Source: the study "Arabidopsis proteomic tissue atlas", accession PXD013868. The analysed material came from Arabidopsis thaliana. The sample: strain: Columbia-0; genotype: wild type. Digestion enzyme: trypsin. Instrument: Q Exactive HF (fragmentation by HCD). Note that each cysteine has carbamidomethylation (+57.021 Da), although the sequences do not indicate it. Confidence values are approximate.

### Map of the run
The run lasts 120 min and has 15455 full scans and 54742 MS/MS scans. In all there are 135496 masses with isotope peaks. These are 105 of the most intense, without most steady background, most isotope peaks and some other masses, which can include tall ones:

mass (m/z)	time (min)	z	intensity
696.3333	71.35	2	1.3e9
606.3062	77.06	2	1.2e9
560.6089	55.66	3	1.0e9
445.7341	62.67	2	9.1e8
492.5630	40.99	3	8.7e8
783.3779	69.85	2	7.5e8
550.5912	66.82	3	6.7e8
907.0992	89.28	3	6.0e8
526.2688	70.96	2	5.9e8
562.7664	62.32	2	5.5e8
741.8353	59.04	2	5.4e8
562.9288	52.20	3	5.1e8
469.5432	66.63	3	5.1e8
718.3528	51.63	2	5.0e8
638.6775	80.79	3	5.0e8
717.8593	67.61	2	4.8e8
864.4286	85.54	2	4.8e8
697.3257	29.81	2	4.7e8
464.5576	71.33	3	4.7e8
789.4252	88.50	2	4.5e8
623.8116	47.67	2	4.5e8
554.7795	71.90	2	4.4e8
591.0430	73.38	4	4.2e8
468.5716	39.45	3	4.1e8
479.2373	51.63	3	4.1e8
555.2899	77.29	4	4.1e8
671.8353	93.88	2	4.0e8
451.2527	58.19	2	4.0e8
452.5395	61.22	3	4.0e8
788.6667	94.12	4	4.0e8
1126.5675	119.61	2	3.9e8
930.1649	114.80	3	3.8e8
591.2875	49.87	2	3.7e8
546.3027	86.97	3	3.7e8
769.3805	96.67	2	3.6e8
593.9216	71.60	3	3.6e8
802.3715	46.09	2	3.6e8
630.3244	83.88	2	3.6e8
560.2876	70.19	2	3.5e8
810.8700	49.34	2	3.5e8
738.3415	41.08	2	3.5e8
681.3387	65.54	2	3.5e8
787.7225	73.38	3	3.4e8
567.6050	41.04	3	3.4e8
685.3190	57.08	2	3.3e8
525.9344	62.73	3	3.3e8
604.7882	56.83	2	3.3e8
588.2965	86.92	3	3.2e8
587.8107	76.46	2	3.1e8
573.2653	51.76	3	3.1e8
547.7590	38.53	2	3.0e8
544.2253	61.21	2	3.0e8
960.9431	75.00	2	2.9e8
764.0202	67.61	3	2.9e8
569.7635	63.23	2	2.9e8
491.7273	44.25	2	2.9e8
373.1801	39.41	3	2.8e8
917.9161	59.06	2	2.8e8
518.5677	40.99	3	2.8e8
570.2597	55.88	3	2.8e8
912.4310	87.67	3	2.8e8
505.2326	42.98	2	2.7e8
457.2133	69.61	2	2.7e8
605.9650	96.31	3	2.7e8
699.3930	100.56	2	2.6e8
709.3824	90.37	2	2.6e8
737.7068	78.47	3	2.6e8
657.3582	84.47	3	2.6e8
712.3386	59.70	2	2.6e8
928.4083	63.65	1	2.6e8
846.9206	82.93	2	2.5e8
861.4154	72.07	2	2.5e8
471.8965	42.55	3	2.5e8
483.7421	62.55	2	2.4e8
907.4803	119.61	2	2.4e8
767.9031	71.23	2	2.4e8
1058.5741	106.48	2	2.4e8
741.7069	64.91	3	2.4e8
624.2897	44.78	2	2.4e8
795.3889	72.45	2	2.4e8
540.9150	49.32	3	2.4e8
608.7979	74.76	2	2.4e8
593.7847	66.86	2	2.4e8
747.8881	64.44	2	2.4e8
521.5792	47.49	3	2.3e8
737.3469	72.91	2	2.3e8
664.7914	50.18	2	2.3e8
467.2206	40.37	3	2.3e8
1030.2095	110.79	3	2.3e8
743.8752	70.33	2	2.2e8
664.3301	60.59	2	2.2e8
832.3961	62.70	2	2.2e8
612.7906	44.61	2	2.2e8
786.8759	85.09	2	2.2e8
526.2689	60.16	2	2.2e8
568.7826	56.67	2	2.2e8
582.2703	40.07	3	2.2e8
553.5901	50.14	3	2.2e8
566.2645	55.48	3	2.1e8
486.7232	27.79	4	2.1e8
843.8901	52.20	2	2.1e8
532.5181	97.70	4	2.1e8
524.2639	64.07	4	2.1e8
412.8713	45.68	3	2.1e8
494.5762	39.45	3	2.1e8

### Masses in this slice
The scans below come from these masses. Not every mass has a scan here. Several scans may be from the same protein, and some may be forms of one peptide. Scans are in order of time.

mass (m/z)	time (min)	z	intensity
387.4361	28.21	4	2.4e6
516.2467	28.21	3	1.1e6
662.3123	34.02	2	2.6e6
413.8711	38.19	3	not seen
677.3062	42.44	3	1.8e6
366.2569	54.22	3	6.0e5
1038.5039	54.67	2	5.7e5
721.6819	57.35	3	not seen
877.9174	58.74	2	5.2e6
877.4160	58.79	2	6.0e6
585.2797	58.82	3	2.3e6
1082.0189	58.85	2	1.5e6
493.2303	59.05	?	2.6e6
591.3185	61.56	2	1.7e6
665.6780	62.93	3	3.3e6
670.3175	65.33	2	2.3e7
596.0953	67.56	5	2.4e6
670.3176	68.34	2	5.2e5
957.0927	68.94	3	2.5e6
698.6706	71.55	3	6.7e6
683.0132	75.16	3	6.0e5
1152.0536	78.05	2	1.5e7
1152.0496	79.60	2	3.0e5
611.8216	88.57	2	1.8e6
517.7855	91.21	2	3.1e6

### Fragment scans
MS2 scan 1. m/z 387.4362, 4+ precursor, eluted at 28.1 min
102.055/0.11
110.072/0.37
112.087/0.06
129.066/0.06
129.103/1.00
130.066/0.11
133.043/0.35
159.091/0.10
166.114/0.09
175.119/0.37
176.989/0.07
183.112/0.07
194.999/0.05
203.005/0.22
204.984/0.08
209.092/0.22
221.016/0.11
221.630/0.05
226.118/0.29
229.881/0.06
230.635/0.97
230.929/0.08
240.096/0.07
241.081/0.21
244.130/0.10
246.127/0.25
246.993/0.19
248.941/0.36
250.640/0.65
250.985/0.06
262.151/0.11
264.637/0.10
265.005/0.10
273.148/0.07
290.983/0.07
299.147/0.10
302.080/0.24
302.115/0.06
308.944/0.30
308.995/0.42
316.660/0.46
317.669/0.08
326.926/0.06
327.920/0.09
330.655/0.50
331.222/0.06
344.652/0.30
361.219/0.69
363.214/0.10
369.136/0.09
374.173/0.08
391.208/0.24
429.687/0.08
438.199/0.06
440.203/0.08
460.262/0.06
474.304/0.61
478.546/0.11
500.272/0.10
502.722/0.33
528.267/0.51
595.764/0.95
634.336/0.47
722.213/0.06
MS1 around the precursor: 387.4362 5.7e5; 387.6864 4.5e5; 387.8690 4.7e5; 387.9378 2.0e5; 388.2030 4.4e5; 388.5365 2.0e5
Candidate peptides: {"LDKWEQDGDERR": 0.99}
Protein: Probable sucrose-phosphatase 2 (SPP2, Q9SJ66)
Marked peaks: y3^2 = 230.635 | y9^2 = 595.764 | y5^2 = 316.660 | y1 = 175.119 | y8^2 = 502.722 | immonium E = 102.055 | y11^3 = 478.546 | immonium W = 159.091 | y2^2 = 166.114 | y6^2 = 374.173 | y10^3 = 440.203 | y7-NH3^2 = 429.687 | y3 = 460.262 | immonium R-NH3 = 112.087 | y2 = 331.222 | y7^2 = 438.199 | y3-H2O^2 = 221.630
Likely interfering peptide: RFSHCLVSR, 3+, precursor 387.87. Ions: y2 = 262.151 | y3 = 361.219 | b3 = 391.208 | y4 = 474.304 | b4 = 528.267 | y5 = 634.336

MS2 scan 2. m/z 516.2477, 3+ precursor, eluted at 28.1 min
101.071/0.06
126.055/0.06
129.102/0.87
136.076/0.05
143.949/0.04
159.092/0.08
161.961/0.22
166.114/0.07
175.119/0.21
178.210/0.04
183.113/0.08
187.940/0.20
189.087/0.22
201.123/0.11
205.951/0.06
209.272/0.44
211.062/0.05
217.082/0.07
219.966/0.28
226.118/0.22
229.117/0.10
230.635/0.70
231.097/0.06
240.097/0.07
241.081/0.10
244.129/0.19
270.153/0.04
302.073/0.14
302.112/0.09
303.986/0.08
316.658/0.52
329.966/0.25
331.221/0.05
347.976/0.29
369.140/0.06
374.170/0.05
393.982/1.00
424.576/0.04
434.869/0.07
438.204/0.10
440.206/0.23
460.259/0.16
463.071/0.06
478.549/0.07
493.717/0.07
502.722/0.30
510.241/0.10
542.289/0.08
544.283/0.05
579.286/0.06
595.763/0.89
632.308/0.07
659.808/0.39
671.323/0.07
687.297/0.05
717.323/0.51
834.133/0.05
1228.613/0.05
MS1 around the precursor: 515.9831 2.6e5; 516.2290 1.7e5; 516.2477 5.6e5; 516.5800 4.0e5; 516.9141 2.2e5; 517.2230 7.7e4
Same neutral mass as scan 1, in a different charge state and at about the same time. The peaks in common include scan 1's y3^2, y5^2, y6^2, y7^2, y8^2, y9^2, y10^3 and y11^3.
Candidate peptides: {"LDKWEQDGDERR": 0.99}
Protein: Probable sucrose-phosphatase 2 (SPP2, Q9SJ66)
Marked peaks: y9^2 = 595.763 | y3^2 = 230.635 | y5^2 = 316.658 | y11^2 = 717.323 | y10^2 = 659.808 | y8^2 = 502.722 | y10^3 = 440.206 | y1 = 175.119 | internal DK = 244.129 | y3 = 460.259 | a2 = 201.123 | precursor-H2O^3 = 510.241 | y7^2 = 438.204 | b2 = 229.117 | immonium W = 159.092 | y11^3 = 478.549 | y8-H2O^2 = 493.717 | y5 = 632.308 | y2^2 = 166.114 | immonium Q = 101.071 | y6^2 = 374.170 | y2 = 331.221

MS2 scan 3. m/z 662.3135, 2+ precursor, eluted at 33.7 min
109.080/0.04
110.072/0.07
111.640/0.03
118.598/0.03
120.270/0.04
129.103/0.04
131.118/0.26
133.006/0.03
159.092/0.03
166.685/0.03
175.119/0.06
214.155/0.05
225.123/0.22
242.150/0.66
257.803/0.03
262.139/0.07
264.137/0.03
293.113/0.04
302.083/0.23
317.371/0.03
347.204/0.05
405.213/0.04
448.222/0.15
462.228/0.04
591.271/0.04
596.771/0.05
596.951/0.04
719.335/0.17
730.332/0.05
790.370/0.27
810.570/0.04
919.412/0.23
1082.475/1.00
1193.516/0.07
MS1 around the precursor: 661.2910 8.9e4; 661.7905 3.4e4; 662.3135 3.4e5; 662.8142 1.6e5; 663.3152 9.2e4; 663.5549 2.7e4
Candidate peptides: {"IQYPSWVDCR": 0.40, "something else": 0.60}
Protein: Shikimate kinase 1, chloroplastic (SK1, Q9SJ05), if the peptide is right
Marked peaks: y8 = 1082.475 | b2 = 242.150 | y7 = 919.412 | b2-NH3 = 225.123 | y9-NH3 = 1193.516 | y1 = 175.119 | a2 = 214.155 | b3 = 405.213 | immonium W = 159.092

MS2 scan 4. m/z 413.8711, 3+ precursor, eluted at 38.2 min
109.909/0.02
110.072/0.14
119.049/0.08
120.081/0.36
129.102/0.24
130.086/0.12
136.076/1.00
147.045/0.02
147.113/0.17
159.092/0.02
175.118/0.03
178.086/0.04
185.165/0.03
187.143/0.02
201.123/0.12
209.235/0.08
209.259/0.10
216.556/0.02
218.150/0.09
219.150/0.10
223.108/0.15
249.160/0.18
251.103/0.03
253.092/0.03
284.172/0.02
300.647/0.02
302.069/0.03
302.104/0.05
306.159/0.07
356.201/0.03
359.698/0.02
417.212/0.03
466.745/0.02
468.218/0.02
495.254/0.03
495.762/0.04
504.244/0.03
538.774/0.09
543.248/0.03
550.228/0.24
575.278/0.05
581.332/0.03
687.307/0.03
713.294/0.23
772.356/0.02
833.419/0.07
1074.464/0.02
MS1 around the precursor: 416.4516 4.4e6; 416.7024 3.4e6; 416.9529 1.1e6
Candidate peptides: {"YSGVDHSYLAK": 0.99}
Protein: Choline/ethanolaminephosphotransferase 2 (AAPT2, O82568) (or a close relative)
Marked peaks: immonium Y = 136.076 | y1-H2O = 129.102 | y1 = 147.113 | a2 = 223.108 | immonium H = 110.072 | y2-NH3 = 201.123 | y1-NH3 = 130.086 | y2 = 218.150 | y10^2 = 538.774 | y7 = 833.419 | y9^2 = 495.254 | b2 = 251.103 | internal DH = 253.092 | y5 = 581.332 | y7^2 = 417.212 | y8^2 = 466.745 | y6^2 = 359.698

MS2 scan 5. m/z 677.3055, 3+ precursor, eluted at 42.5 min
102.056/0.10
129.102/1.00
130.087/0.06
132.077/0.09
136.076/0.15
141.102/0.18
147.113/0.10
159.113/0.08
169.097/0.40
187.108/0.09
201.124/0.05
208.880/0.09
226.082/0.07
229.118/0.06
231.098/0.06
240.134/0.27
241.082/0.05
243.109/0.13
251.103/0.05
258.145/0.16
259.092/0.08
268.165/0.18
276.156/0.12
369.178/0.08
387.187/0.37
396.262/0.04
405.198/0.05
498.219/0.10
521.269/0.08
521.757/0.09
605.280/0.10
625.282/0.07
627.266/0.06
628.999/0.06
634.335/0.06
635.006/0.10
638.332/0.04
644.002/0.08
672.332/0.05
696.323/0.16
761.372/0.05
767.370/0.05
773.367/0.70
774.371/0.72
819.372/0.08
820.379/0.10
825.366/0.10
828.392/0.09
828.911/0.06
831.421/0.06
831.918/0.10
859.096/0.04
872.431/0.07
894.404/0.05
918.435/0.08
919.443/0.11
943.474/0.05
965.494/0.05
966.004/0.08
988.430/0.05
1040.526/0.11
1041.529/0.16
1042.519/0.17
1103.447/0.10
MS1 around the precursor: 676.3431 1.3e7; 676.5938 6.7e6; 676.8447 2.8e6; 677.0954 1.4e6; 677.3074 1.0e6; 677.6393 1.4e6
Candidate peptides: {"NQLDKNDVDYEATM(+15.99)ETK": 0.85, "something else": 0.15}
Protein: 4-alpha-glucanotransferase DPE2 (DPE2, Q8RXD9)
Marked peaks: y1-H2O = 129.102 | y6 = 696.323 | immonium Y = 136.076 | b2 = 243.109 | y7 = 825.366 | y9 = 1103.447 | y1 = 147.113 | immonium E = 102.056 | b7 = 828.392 | b2-NH3 = 226.082 | y5 = 625.282 | y1-NH3 = 130.087 | y8 = 988.430 | y15^2 = 894.404 | y7-CH4SO = 761.372
Likely interfering peptide: KEETTTEVKVEEEKPAVPAAEEEK, 4+, precursor 675.84. Ions: b2 = 258.145 | y2 = 276.156 | b3 = 387.187 | y3 = 405.198 | y5 = 605.280 | y7 = 773.367 | b7 = 819.372 | y8 = 872.431 | y9 = 943.474 | y10 = 1040.526

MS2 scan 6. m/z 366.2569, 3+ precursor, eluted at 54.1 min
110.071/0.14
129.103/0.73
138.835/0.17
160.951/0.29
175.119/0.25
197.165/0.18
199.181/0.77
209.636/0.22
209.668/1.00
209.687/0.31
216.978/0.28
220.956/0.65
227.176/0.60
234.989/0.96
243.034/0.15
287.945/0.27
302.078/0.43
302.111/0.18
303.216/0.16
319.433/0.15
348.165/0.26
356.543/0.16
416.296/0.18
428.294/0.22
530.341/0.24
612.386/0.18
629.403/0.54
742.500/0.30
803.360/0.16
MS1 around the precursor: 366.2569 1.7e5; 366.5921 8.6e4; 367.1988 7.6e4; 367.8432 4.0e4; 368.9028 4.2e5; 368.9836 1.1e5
Candidate peptides: {"KLLLVNLKR": 0.99}
Protein: Histone H1.2 (At2g30620, P26569)
Marked peaks: y5 = 629.403 | y6 = 742.500 | y1 = 175.119 | y4 = 530.341 | y7^2 = 428.294 | y5-NH3 = 612.386 | y3 = 416.296 | y2 = 303.216

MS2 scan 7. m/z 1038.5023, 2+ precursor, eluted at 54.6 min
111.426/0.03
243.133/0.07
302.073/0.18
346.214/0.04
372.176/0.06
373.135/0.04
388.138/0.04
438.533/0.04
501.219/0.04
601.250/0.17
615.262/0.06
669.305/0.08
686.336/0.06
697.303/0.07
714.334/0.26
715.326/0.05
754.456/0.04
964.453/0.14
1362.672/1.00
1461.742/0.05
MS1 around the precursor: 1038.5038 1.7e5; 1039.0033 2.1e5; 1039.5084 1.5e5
Candidate peptides: {"IEEENVPTTVDSGAADTTVK": 0.90}
Protein: Histone H1.2 (At2g30620, P26569)
Marked peaks: y14 = 1362.672 | b6 = 714.334 | y10 = 964.453 | b2 = 243.133 | b6-NH3 = 697.303 | b5 = 615.262 | b3 = 372.176 | a6 = 686.336 | y15 = 1461.742 | b4 = 501.219 | internal EEN = 373.135 | internal EEE = 388.138

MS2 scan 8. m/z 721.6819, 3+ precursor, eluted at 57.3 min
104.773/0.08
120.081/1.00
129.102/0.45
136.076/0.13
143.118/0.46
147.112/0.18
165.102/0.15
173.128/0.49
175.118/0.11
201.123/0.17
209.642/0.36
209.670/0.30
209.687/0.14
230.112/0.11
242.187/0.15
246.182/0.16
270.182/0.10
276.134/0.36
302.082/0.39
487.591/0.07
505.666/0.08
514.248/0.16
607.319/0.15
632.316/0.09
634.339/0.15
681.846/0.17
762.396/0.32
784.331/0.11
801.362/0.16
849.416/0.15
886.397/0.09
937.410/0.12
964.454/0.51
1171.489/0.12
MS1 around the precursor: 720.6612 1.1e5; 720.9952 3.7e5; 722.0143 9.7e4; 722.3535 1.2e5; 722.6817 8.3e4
Candidate peptides: {"SIEEENVPTTVDSGAADTTVK": 0.90}
Protein: Histone H1.2 (At2g30620, P26569)
Marked peaks: y10 = 964.454 | a2 = 173.128 | y1-H2O = 129.102 | y8 = 762.396 | y1 = 147.112 | b2 = 201.123 | y14^2 = 681.846 | internal PTTVD = 514.248 | b7 = 801.362 | y2 = 246.182 | y6 = 634.339 | b7-NH3 = 784.331

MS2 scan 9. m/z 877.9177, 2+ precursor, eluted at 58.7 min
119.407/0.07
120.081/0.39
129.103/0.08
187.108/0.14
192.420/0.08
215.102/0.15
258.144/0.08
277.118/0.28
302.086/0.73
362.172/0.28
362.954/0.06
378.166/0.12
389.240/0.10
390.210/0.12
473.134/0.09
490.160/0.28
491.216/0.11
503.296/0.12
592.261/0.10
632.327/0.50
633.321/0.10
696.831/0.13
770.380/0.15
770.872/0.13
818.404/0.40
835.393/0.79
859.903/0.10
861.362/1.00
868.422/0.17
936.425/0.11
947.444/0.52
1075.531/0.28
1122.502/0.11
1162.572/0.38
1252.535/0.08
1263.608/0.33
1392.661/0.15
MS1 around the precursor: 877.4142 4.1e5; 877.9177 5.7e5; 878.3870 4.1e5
Candidate peptides: {"DVFETSKEADEIGASR isolated at M+1": 0.99}
Protein: Protein KAKU4 (KAKU4, Q949W6)
Marked peaks: y9 = 947.444 | y6 = 632.327 | y8 = 818.404 | immonium F = 120.081 | y11 = 1162.572 | y12 = 1263.608 | y10 = 1075.531 | internal FE = 277.118 | b3 = 362.172 | precursor-H2O^2 = 868.422 | y13 = 1392.661 | y14^2 = 770.380 | b2 = 215.102 | a2 = 187.108 | y13^2 = 696.831 | y5 = 503.296 | internal FET = 378.166 | y4 = 390.210 | b10 = 1122.502 | b8 = 936.425 | b4 = 491.216 | b5 = 592.261 | internal KE = 258.144

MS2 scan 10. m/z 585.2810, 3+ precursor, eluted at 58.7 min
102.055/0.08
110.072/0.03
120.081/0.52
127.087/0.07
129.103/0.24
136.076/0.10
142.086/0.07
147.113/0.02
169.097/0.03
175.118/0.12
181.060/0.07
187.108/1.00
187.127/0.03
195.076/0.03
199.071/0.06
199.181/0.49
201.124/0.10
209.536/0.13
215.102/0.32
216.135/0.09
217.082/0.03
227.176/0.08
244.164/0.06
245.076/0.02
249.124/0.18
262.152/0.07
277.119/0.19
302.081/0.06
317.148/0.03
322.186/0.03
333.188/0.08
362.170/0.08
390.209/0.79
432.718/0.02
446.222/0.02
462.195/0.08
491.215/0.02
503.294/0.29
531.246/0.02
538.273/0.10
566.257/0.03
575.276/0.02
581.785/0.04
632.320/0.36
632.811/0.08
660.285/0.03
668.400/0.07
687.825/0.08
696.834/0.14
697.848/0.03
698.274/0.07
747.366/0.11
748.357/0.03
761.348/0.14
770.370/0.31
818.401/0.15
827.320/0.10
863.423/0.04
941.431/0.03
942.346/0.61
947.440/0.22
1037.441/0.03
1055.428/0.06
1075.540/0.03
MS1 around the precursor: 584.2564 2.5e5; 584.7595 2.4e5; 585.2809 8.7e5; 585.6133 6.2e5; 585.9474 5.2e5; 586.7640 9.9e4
Candidate peptides: {"DVFETSKEADEIGASR": 0.99}
Protein: Protein KAKU4 (KAKU4, Q949W6)
Marked peaks: a2 = 187.108 | y4 = 390.209 | immonium F = 120.081 | y12^2 = 632.320 | b2 = 215.102 | y14^2 = 770.370 | y5 = 503.294 | y9 = 947.440 | internal FE = 277.119 | internal FE-CO = 249.124 | y8 = 818.401 | y13^2 = 696.834 | y1 = 175.118 | y7 = 747.366 | y10^2 = 538.273 | internal SK = 216.135 | y13-H2O^2 = 687.825 | b3 = 362.170 | immonium E = 102.055 | y3 = 333.188 | y2 = 262.152 | y11^2 = 581.785 | internal DE-CO = 217.082 | y10 = 1075.540 | internal ETSK = 446.222 | internal DE = 245.076 | b4 = 491.215

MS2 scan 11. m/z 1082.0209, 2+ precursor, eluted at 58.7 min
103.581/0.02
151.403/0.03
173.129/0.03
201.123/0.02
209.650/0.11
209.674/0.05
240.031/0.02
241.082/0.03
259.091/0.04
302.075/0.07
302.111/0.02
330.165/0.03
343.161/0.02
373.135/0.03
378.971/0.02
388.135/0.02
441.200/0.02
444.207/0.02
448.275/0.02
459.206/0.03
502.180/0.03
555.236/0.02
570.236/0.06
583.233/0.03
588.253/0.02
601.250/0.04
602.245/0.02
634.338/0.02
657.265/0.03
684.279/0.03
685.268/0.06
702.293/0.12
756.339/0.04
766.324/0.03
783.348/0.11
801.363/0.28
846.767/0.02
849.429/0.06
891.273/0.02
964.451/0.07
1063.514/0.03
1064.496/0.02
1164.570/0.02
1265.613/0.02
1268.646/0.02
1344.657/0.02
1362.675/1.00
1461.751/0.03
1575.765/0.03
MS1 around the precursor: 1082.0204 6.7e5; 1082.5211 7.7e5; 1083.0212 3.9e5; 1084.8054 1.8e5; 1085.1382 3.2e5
Same neutral mass as scan 8, in a different charge state. Recurring here: that scan's b2, b7, y6 and y10.
Candidate peptides: {"SIEEENVPTTVDSGAADTTVK": 0.99}
Protein: Histone H1.2 (At2g30620, P26569)
Marked peaks: y14 = 1362.675 | b7 = 801.363 | b6 = 702.293 | b7-H2O = 783.348 | y10 = 964.451 | y9 = 849.429 | b6-NH3 = 685.268 | b5-H2O = 570.236 | internal EE = 259.091 | y15 = 1461.751 | b4 = 459.206 | y11 = 1063.514 | b6-H2O = 684.279 | y16 = 1575.765 | b3 = 330.165 | internal EEEN = 502.180 | internal EE-H2O = 241.082 | internal EEN = 373.135 | a2 = 173.129 | y12 = 1164.570 | y14-H2O = 1344.657 | b2 = 201.123 | y13 = 1265.613 | y6 = 634.338 | y4 = 448.275 | internal EEE = 388.135 | b5 = 588.253 | internal ENV = 343.161 | b4-H2O = 441.200

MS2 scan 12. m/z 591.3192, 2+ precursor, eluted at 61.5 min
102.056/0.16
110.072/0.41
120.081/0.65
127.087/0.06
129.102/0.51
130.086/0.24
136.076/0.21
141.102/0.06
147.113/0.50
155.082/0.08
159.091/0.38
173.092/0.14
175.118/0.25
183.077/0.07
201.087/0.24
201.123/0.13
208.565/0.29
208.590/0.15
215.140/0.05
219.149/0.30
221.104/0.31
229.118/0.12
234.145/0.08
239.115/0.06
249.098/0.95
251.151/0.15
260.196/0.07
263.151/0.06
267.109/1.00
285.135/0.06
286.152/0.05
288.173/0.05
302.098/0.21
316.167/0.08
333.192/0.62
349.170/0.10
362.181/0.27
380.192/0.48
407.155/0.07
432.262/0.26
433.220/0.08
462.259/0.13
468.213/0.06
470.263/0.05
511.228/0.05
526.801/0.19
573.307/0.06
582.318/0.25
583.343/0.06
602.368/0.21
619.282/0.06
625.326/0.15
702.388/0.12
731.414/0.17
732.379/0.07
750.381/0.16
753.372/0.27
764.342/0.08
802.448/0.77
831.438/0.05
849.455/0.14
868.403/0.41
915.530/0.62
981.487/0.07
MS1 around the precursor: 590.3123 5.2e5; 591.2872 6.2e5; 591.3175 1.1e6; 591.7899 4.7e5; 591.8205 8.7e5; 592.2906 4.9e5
Candidate peptides: {"EHLAEGIVWK": 0.99}
Protein: Beta-galactosidase (AN1_LOCUS14300, A0A654FBC0)
Marked peaks: b2 = 267.109 | b2-H2O = 249.098 | y7 = 802.448 | y8 = 915.530 | y2 = 333.192 | y1-H2O = 129.102 | y1 = 147.113 | b3 = 380.192 | immonium H = 110.072 | immonium W = 159.091 | b3-H2O = 362.181 | y3 = 432.262 | precursor-H2O^2 = 582.318 | y1-NH3 = 130.086 | internal AE = 201.087 | y5 = 602.368 | y9^2 = 526.801 | y6 = 731.414 | a1 = 102.056 | b7 = 750.381 | internal HL = 251.151 | internal AE-CO = 173.092 | b8 = 849.455 | b4-H2O = 433.220 | y2-NH3 = 316.167 | internal AE-H2O = 183.077 | b7-H2O = 732.379 | a2 = 239.115 | b6-H2O = 619.282 | b8-H2O = 831.438

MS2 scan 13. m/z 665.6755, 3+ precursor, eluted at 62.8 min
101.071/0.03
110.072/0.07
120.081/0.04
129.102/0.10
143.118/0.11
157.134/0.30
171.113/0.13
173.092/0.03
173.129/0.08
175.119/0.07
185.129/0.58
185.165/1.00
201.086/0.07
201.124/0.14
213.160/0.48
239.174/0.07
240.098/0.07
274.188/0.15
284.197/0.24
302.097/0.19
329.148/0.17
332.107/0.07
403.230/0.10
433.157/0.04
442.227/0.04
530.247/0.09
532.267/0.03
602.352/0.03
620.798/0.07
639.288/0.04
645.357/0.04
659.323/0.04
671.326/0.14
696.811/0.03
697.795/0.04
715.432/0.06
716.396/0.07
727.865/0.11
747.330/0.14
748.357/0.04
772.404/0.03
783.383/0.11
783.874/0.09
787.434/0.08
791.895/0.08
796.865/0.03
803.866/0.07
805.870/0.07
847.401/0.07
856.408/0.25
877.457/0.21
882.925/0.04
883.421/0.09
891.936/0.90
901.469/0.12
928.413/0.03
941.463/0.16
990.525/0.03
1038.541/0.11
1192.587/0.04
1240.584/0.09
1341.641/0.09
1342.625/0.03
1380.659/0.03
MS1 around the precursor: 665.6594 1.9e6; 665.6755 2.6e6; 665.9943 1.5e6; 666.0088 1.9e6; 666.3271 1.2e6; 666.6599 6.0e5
Candidate peptides: {"IVAEQLTSDHNAALEEVR": 0.99}
Protein: Probable protein phosphatase 2C 68 (PP2C68, Q84JD5)
Marked peaks: a2 = 185.165 | y16^2 = 891.936 | internal AL = 185.129 | b2 = 213.160 | internal AL-CO = 157.134 | y15^2 = 856.408 | b3 = 284.197 | internal AEQ = 329.148 | y17^2 = 941.463 | y2 = 274.188 | y12^2 = 671.326 | internal VA = 171.113 | y8 = 901.469 | y14-NH3^2 = 783.383 | internal VA-CO = 143.118 | y13^2 = 727.865 | y9 = 1038.541 | y3 = 403.230 | y11 = 1240.584 | y12 = 1341.641 | y16-NH3^2 = 883.421 | y14^2 = 791.895 | y7 = 787.434 | y15-H2O^2 = 847.401 | y11^2 = 620.798 | y1 = 175.119 | internal AE = 201.086 | immonium H = 110.072 | y6 = 716.396 | y5 = 645.357 | y16-H2O^2 = 882.925 | internal AEQL = 442.227 | y4 = 532.267 | immonium Q = 101.071 | internal AE-CO = 173.092

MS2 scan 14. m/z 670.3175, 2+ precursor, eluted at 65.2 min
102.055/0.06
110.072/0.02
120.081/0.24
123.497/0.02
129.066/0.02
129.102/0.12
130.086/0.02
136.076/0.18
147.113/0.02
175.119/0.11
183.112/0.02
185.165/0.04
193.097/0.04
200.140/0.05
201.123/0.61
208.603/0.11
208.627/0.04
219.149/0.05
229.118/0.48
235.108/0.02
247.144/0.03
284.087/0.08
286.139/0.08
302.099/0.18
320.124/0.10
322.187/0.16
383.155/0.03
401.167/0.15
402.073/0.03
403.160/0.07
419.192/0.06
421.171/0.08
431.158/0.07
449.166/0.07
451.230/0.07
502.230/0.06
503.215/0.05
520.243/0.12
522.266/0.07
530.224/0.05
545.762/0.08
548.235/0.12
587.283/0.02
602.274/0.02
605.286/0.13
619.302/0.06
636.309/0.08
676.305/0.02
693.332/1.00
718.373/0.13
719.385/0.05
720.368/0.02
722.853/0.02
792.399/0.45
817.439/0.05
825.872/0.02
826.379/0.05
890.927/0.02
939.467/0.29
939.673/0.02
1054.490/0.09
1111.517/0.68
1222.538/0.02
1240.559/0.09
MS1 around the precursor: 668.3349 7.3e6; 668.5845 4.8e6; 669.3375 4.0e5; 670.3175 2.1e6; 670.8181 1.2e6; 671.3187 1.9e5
Candidate peptides: {"VEGDFVGNAEFR": 0.99}
Protein: Beta-galactosidase (AN1_LOCUS14300, A0A654FBC0)
Marked peaks: y6 = 693.332 | y10 = 1111.517 | a2 = 201.123 | b2 = 229.118 | y7 = 792.399 | y8 = 939.467 | immonium F = 120.081 | internal EGD = 302.099 | y2 = 322.187 | b4 = 401.167 | b5 = 548.235 | a5 = 520.243 | y1 = 175.119 | internal GDF = 320.124 | y11 = 1240.559 | y9 = 1054.490 | y5 = 636.309 | internal EGD-H2O = 284.087 | b3 = 286.139 | y4 = 522.266 | y3 = 451.230 | internal EGDF = 449.166 | internal GDFV = 419.192 | immonium E = 102.055 | b5-H2O = 530.224 | internal FV-CO = 219.149 | internal FV = 247.144 | b4-H2O = 383.155 | y6-NH3 = 676.305 | y11-H2O = 1222.538

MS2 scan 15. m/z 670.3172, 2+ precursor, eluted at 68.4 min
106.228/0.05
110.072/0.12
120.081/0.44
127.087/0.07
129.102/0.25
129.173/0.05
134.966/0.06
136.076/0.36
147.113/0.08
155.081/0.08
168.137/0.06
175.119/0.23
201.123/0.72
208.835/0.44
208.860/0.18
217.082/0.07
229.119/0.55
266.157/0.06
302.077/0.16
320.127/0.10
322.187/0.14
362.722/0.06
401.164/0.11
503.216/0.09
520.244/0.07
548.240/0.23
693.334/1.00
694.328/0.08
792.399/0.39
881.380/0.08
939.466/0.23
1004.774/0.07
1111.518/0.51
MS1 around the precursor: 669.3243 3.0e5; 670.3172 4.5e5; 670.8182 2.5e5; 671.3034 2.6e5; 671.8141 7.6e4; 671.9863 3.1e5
Same precursor as scan 14, but 3 min later. The peaks in common include scan 14's b4, b5, y1, y2, y6, y7, y8 and y10.
Candidate peptides: {"VEGDFVGNAEFR": 0.99}
Protein: Beta-galactosidase (AN1_LOCUS14300, A0A654FBC0)
Marked peaks: y6 = 693.334 | a2 = 201.123 | b2 = 229.119 | y10 = 1111.518 | immonium F = 120.081 | y7 = 792.399 | b5 = 548.240 | y1 = 175.119 | y8 = 939.466 | y2 = 322.187 | b4 = 401.164 | internal GDF = 320.127 | a5 = 520.244

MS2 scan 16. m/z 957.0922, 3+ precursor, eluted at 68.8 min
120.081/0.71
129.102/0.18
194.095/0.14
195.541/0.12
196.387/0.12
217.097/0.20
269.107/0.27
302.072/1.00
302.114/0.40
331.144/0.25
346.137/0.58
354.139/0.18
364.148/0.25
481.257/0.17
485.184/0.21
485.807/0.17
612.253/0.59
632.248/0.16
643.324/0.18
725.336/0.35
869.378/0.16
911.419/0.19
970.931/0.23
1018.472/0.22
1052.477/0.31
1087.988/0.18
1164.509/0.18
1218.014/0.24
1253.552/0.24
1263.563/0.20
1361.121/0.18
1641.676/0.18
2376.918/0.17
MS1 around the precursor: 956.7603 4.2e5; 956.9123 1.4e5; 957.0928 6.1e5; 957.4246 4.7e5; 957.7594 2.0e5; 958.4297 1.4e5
Candidate peptides: unknown

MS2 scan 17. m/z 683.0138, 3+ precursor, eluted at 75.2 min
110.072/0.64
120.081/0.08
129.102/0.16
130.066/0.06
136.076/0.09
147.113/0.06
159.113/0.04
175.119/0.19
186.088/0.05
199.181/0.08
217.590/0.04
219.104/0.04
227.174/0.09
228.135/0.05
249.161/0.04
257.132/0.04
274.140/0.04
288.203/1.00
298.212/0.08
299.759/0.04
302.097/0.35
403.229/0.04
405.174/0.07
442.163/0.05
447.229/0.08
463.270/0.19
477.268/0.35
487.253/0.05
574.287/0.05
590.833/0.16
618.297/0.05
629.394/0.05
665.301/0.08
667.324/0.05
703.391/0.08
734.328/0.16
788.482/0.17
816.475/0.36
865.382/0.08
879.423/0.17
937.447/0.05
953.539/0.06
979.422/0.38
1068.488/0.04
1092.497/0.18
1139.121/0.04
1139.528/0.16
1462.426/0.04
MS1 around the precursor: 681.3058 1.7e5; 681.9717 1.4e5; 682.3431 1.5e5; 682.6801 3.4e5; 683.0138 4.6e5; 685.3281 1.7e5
Candidate peptides: {"RLYVGNLHINMSEDDLR isolated at M+2": 0.99}
Protein: Splicing factor, CC1-like protein (At2g16940, F4ILE1)
Marked peaks: y2 = 288.203 | immonium H = 110.072 | y8 = 979.422 | b7 = 816.475 | b8^2 = 477.268 | y1 = 175.119 | y9 = 1092.497 | a7 = 788.482 | b15^2 = 879.423 | b10^2 = 590.833 | y6 = 734.328 | immonium Y = 136.076 | y7 = 865.382 | b6 = 703.391 | b8 = 953.539 | internal NL = 228.135 | y3 = 403.229

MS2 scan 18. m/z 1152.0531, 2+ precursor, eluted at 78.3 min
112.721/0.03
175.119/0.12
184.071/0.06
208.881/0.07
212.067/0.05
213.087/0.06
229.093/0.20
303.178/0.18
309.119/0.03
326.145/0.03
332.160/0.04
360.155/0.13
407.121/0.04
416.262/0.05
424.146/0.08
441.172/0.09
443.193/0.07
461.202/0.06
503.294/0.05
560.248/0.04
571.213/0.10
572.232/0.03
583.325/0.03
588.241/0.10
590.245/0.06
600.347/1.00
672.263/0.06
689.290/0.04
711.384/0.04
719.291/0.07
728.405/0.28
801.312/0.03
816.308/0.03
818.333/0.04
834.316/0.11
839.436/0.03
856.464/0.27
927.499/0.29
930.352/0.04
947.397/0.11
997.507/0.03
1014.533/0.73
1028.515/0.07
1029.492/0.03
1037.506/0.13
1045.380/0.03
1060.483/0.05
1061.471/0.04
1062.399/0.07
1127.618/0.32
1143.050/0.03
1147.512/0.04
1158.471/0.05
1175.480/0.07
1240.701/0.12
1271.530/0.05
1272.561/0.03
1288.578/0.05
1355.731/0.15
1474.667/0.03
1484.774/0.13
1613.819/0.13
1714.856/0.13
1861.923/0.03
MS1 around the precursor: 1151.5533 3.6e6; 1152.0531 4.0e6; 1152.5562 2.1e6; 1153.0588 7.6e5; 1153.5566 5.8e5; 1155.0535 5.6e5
Candidate peptides: {"NNPDFTEEDLLSAQQPSIQR isolated at M+1": 0.99}
Protein: Protein KAKU4 (KAKU4, Q949W6)
Marked peaks: y5 = 600.347 | y9 = 1014.533 | y10 = 1127.618 | y8 = 927.499 | y6 = 728.405 | y7 = 856.464 | b2 = 229.093 | y2 = 303.178 | y12 = 1355.731 | y15 = 1714.856 | y18^2 = 1037.506 | y13 = 1484.774 | y14 = 1613.819 | internal PDF = 360.155 | y11 = 1240.701 | y1 = 175.119 | b5-NH3 = 571.213 | b5 = 588.241 | b4 = 441.172 | b4-NH3 = 424.146 | b10 = 1175.480 | b9 = 1062.399 | internal PDFTEE = 719.291 | internal PD = 213.087 | internal PDFTE = 590.245 | b6-NH3 = 672.263 | internal PDFT = 461.202 | b2-NH3 = 212.067 | b11 = 1288.578 | y3 = 416.262 | y4 = 503.294 | b6 = 689.290 | a5 = 560.248 | b8-NH3 = 930.352 | y6-NH3 = 711.384 | b7 = 818.333 | b3 = 326.145 | b7-NH3 = 801.312 | b9-NH3 = 1045.380 | y5-NH3 = 583.325 | y9-NH3 = 997.507 | y16 = 1861.923 | b3-NH3 = 309.119 | y7-NH3 = 839.436

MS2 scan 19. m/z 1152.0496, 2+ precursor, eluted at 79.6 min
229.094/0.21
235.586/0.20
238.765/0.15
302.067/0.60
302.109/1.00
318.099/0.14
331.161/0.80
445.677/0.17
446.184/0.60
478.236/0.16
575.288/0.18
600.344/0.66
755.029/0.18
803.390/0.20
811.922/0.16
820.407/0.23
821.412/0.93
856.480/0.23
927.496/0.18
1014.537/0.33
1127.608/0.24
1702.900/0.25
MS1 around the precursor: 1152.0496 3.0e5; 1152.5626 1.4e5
Candidate peptides: {"NNPDFTEEDLLSAQQPSIQR isolated at M+1": 0.90}
Protein: Protein KAKU4 (KAKU4, Q949W6)
Marked peaks: y5 = 600.344 | y9 = 1014.537 | y10 = 1127.608 | y7 = 856.480 | b2 = 229.094 | y8 = 927.496

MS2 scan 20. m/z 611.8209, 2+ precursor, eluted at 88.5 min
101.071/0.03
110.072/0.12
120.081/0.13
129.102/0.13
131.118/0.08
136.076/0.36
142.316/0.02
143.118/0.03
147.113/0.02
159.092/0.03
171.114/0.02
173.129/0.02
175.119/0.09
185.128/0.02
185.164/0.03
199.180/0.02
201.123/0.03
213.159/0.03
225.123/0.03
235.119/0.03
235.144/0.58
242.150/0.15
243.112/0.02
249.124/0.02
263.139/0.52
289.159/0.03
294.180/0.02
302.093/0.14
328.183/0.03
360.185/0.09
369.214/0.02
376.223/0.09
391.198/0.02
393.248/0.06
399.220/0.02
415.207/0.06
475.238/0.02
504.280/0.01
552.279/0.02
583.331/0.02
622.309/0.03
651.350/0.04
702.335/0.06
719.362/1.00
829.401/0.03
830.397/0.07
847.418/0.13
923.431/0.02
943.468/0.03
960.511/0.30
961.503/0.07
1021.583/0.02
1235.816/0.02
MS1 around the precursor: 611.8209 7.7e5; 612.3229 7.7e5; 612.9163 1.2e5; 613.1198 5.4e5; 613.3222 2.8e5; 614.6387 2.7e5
Candidate peptides: {"YVLQPFWNR": 0.99}
Protein: Choline/ethanolaminephosphotransferase 2 (AAPT2, O82568)
Marked peaks: y5 = 719.362 | a2 = 235.144 | b2 = 263.139 | immonium Y = 136.076 | y7 = 960.511 | internal LQ = 242.150 | y6 = 847.418 | immonium F = 120.081 | b3 = 376.223 | y1 = 175.119 | y5^2 = 360.185 | y6-NH3 = 830.397 | y5-NH3 = 702.335 | immonium Q = 101.071 | internal VL-CO = 185.164 | internal VL = 213.159 | y7-NH3 = 943.468 | y2 = 289.159 | immonium W = 159.092 | y4 = 622.309 | y3 = 475.238 | b5-H2O = 583.331 | b4 = 504.280

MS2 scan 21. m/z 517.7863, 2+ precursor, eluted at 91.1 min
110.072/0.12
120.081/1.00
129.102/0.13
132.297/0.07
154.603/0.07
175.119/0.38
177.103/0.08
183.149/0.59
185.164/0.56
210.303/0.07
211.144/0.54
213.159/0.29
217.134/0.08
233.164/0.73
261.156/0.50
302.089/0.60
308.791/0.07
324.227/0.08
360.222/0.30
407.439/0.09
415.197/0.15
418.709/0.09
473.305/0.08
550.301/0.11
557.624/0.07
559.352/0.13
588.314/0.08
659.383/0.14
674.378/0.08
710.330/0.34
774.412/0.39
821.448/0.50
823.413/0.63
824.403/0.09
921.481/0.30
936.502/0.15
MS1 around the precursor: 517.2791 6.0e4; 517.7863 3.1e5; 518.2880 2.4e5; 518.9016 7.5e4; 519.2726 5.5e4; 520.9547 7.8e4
Candidate peptides: {"LFDWLVNK": 0.65, "LFDWIVNK": 0.35}
Protein: Myosin-16 (XI-J, Q9M2K0) (or a close relative)
Marked peaks (top candidate): immonium F = 120.081 | a2 = 233.164 | b2 = 261.156 | b6 = 774.412 | y3 = 360.222 | y7 = 921.481 | internal DWL = 415.197 | y5 = 659.383 | y1-H2O = 129.102 | y4 = 473.305

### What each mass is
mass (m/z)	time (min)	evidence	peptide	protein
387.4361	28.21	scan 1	LDKWEQDGDERR	SPP2
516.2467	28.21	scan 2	LDKWEQDGDERR	SPP2
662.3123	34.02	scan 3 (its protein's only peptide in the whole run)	IQYPSWVDCR (only a guess)	SK1, if the peptide is right (rests on one peptide)
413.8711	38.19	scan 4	YSGVDHSYLAK	AAPT2 (or a close relative)
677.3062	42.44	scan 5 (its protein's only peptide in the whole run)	NQLDKNDVDYEATM(+15.99)ETK	DPE2 (rests on one peptide)
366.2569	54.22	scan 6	KLLLVNLKR	At2g30620
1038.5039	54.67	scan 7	IEEENVPTTVDSGAADTTVK	At2g30620
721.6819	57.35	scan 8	SIEEENVPTTVDSGAADTTVK	At2g30620
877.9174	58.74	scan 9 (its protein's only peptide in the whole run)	DVFETSKEADEIGASR isolated at M+1	KAKU4 (rests on one peptide)
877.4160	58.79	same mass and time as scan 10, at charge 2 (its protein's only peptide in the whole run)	DVFETSKEADEIGASR	KAKU4 (rests on one peptide)
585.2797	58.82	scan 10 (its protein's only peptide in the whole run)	DVFETSKEADEIGASR	KAKU4 (rests on one peptide)
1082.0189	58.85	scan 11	SIEEENVPTTVDSGAADTTVK	At2g30620
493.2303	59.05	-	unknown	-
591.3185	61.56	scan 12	EHLAEGIVWK	Beta-galactosidase (A0A654FBC0)
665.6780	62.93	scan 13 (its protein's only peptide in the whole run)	IVAEQLTSDHNAALEEVR	PP2C68 (rests on one peptide)
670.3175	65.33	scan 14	VEGDFVGNAEFR	Beta-galactosidase (A0A654FBC0)
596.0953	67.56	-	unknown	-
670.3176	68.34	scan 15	VEGDFVGNAEFR	Beta-galactosidase (A0A654FBC0)
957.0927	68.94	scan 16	unknown	-
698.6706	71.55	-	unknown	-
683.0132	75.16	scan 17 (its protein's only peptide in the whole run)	RLYVGNLHINMSEDDLR isolated at M+2	Splicing factor, CC1-like protein (F4ILE1) (rests on one peptide)
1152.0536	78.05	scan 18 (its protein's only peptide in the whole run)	NNPDFTEEDLLSAQQPSIQR isolated at M+1	KAKU4 (rests on one peptide)
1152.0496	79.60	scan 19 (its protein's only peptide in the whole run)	NNPDFTEEDLLSAQQPSIQR isolated at M+1	KAKU4 (rests on one peptide)
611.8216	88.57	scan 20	YVLQPFWNR	AAPT2
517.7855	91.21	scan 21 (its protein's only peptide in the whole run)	LFDWLVNK (I or L uncertain)	XI-J (or a close relative) (rests on one peptide)

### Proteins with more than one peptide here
- Scans 4 and 20: 2 peptides of Choline/ethanolaminephosphotransferase 2 (AAPT2, O82568). These scans cover residues 17-36 of its 389 residues. 1 of the peptides could also come from a close relative.
- Scans 6, 7, 8 and 11: 3 peptides of Histone H1.2 (At2g30620, P26569). These scans cover residues 2-22 and 104-112 of its 273 residues.
- Scans 9, 10, 18 and 19: 2 peptides of Protein KAKU4 (KAKU4, Q949W6). These scans cover residues 101-120 and 437-452 of its 485 residues.
- Scans 12, 14 and 15: 2 peptides of Beta-galactosidase (AN1_LOCUS14300, A0A654FBC0). These scans cover residues 88-99 and 386-395 of its 425 residues.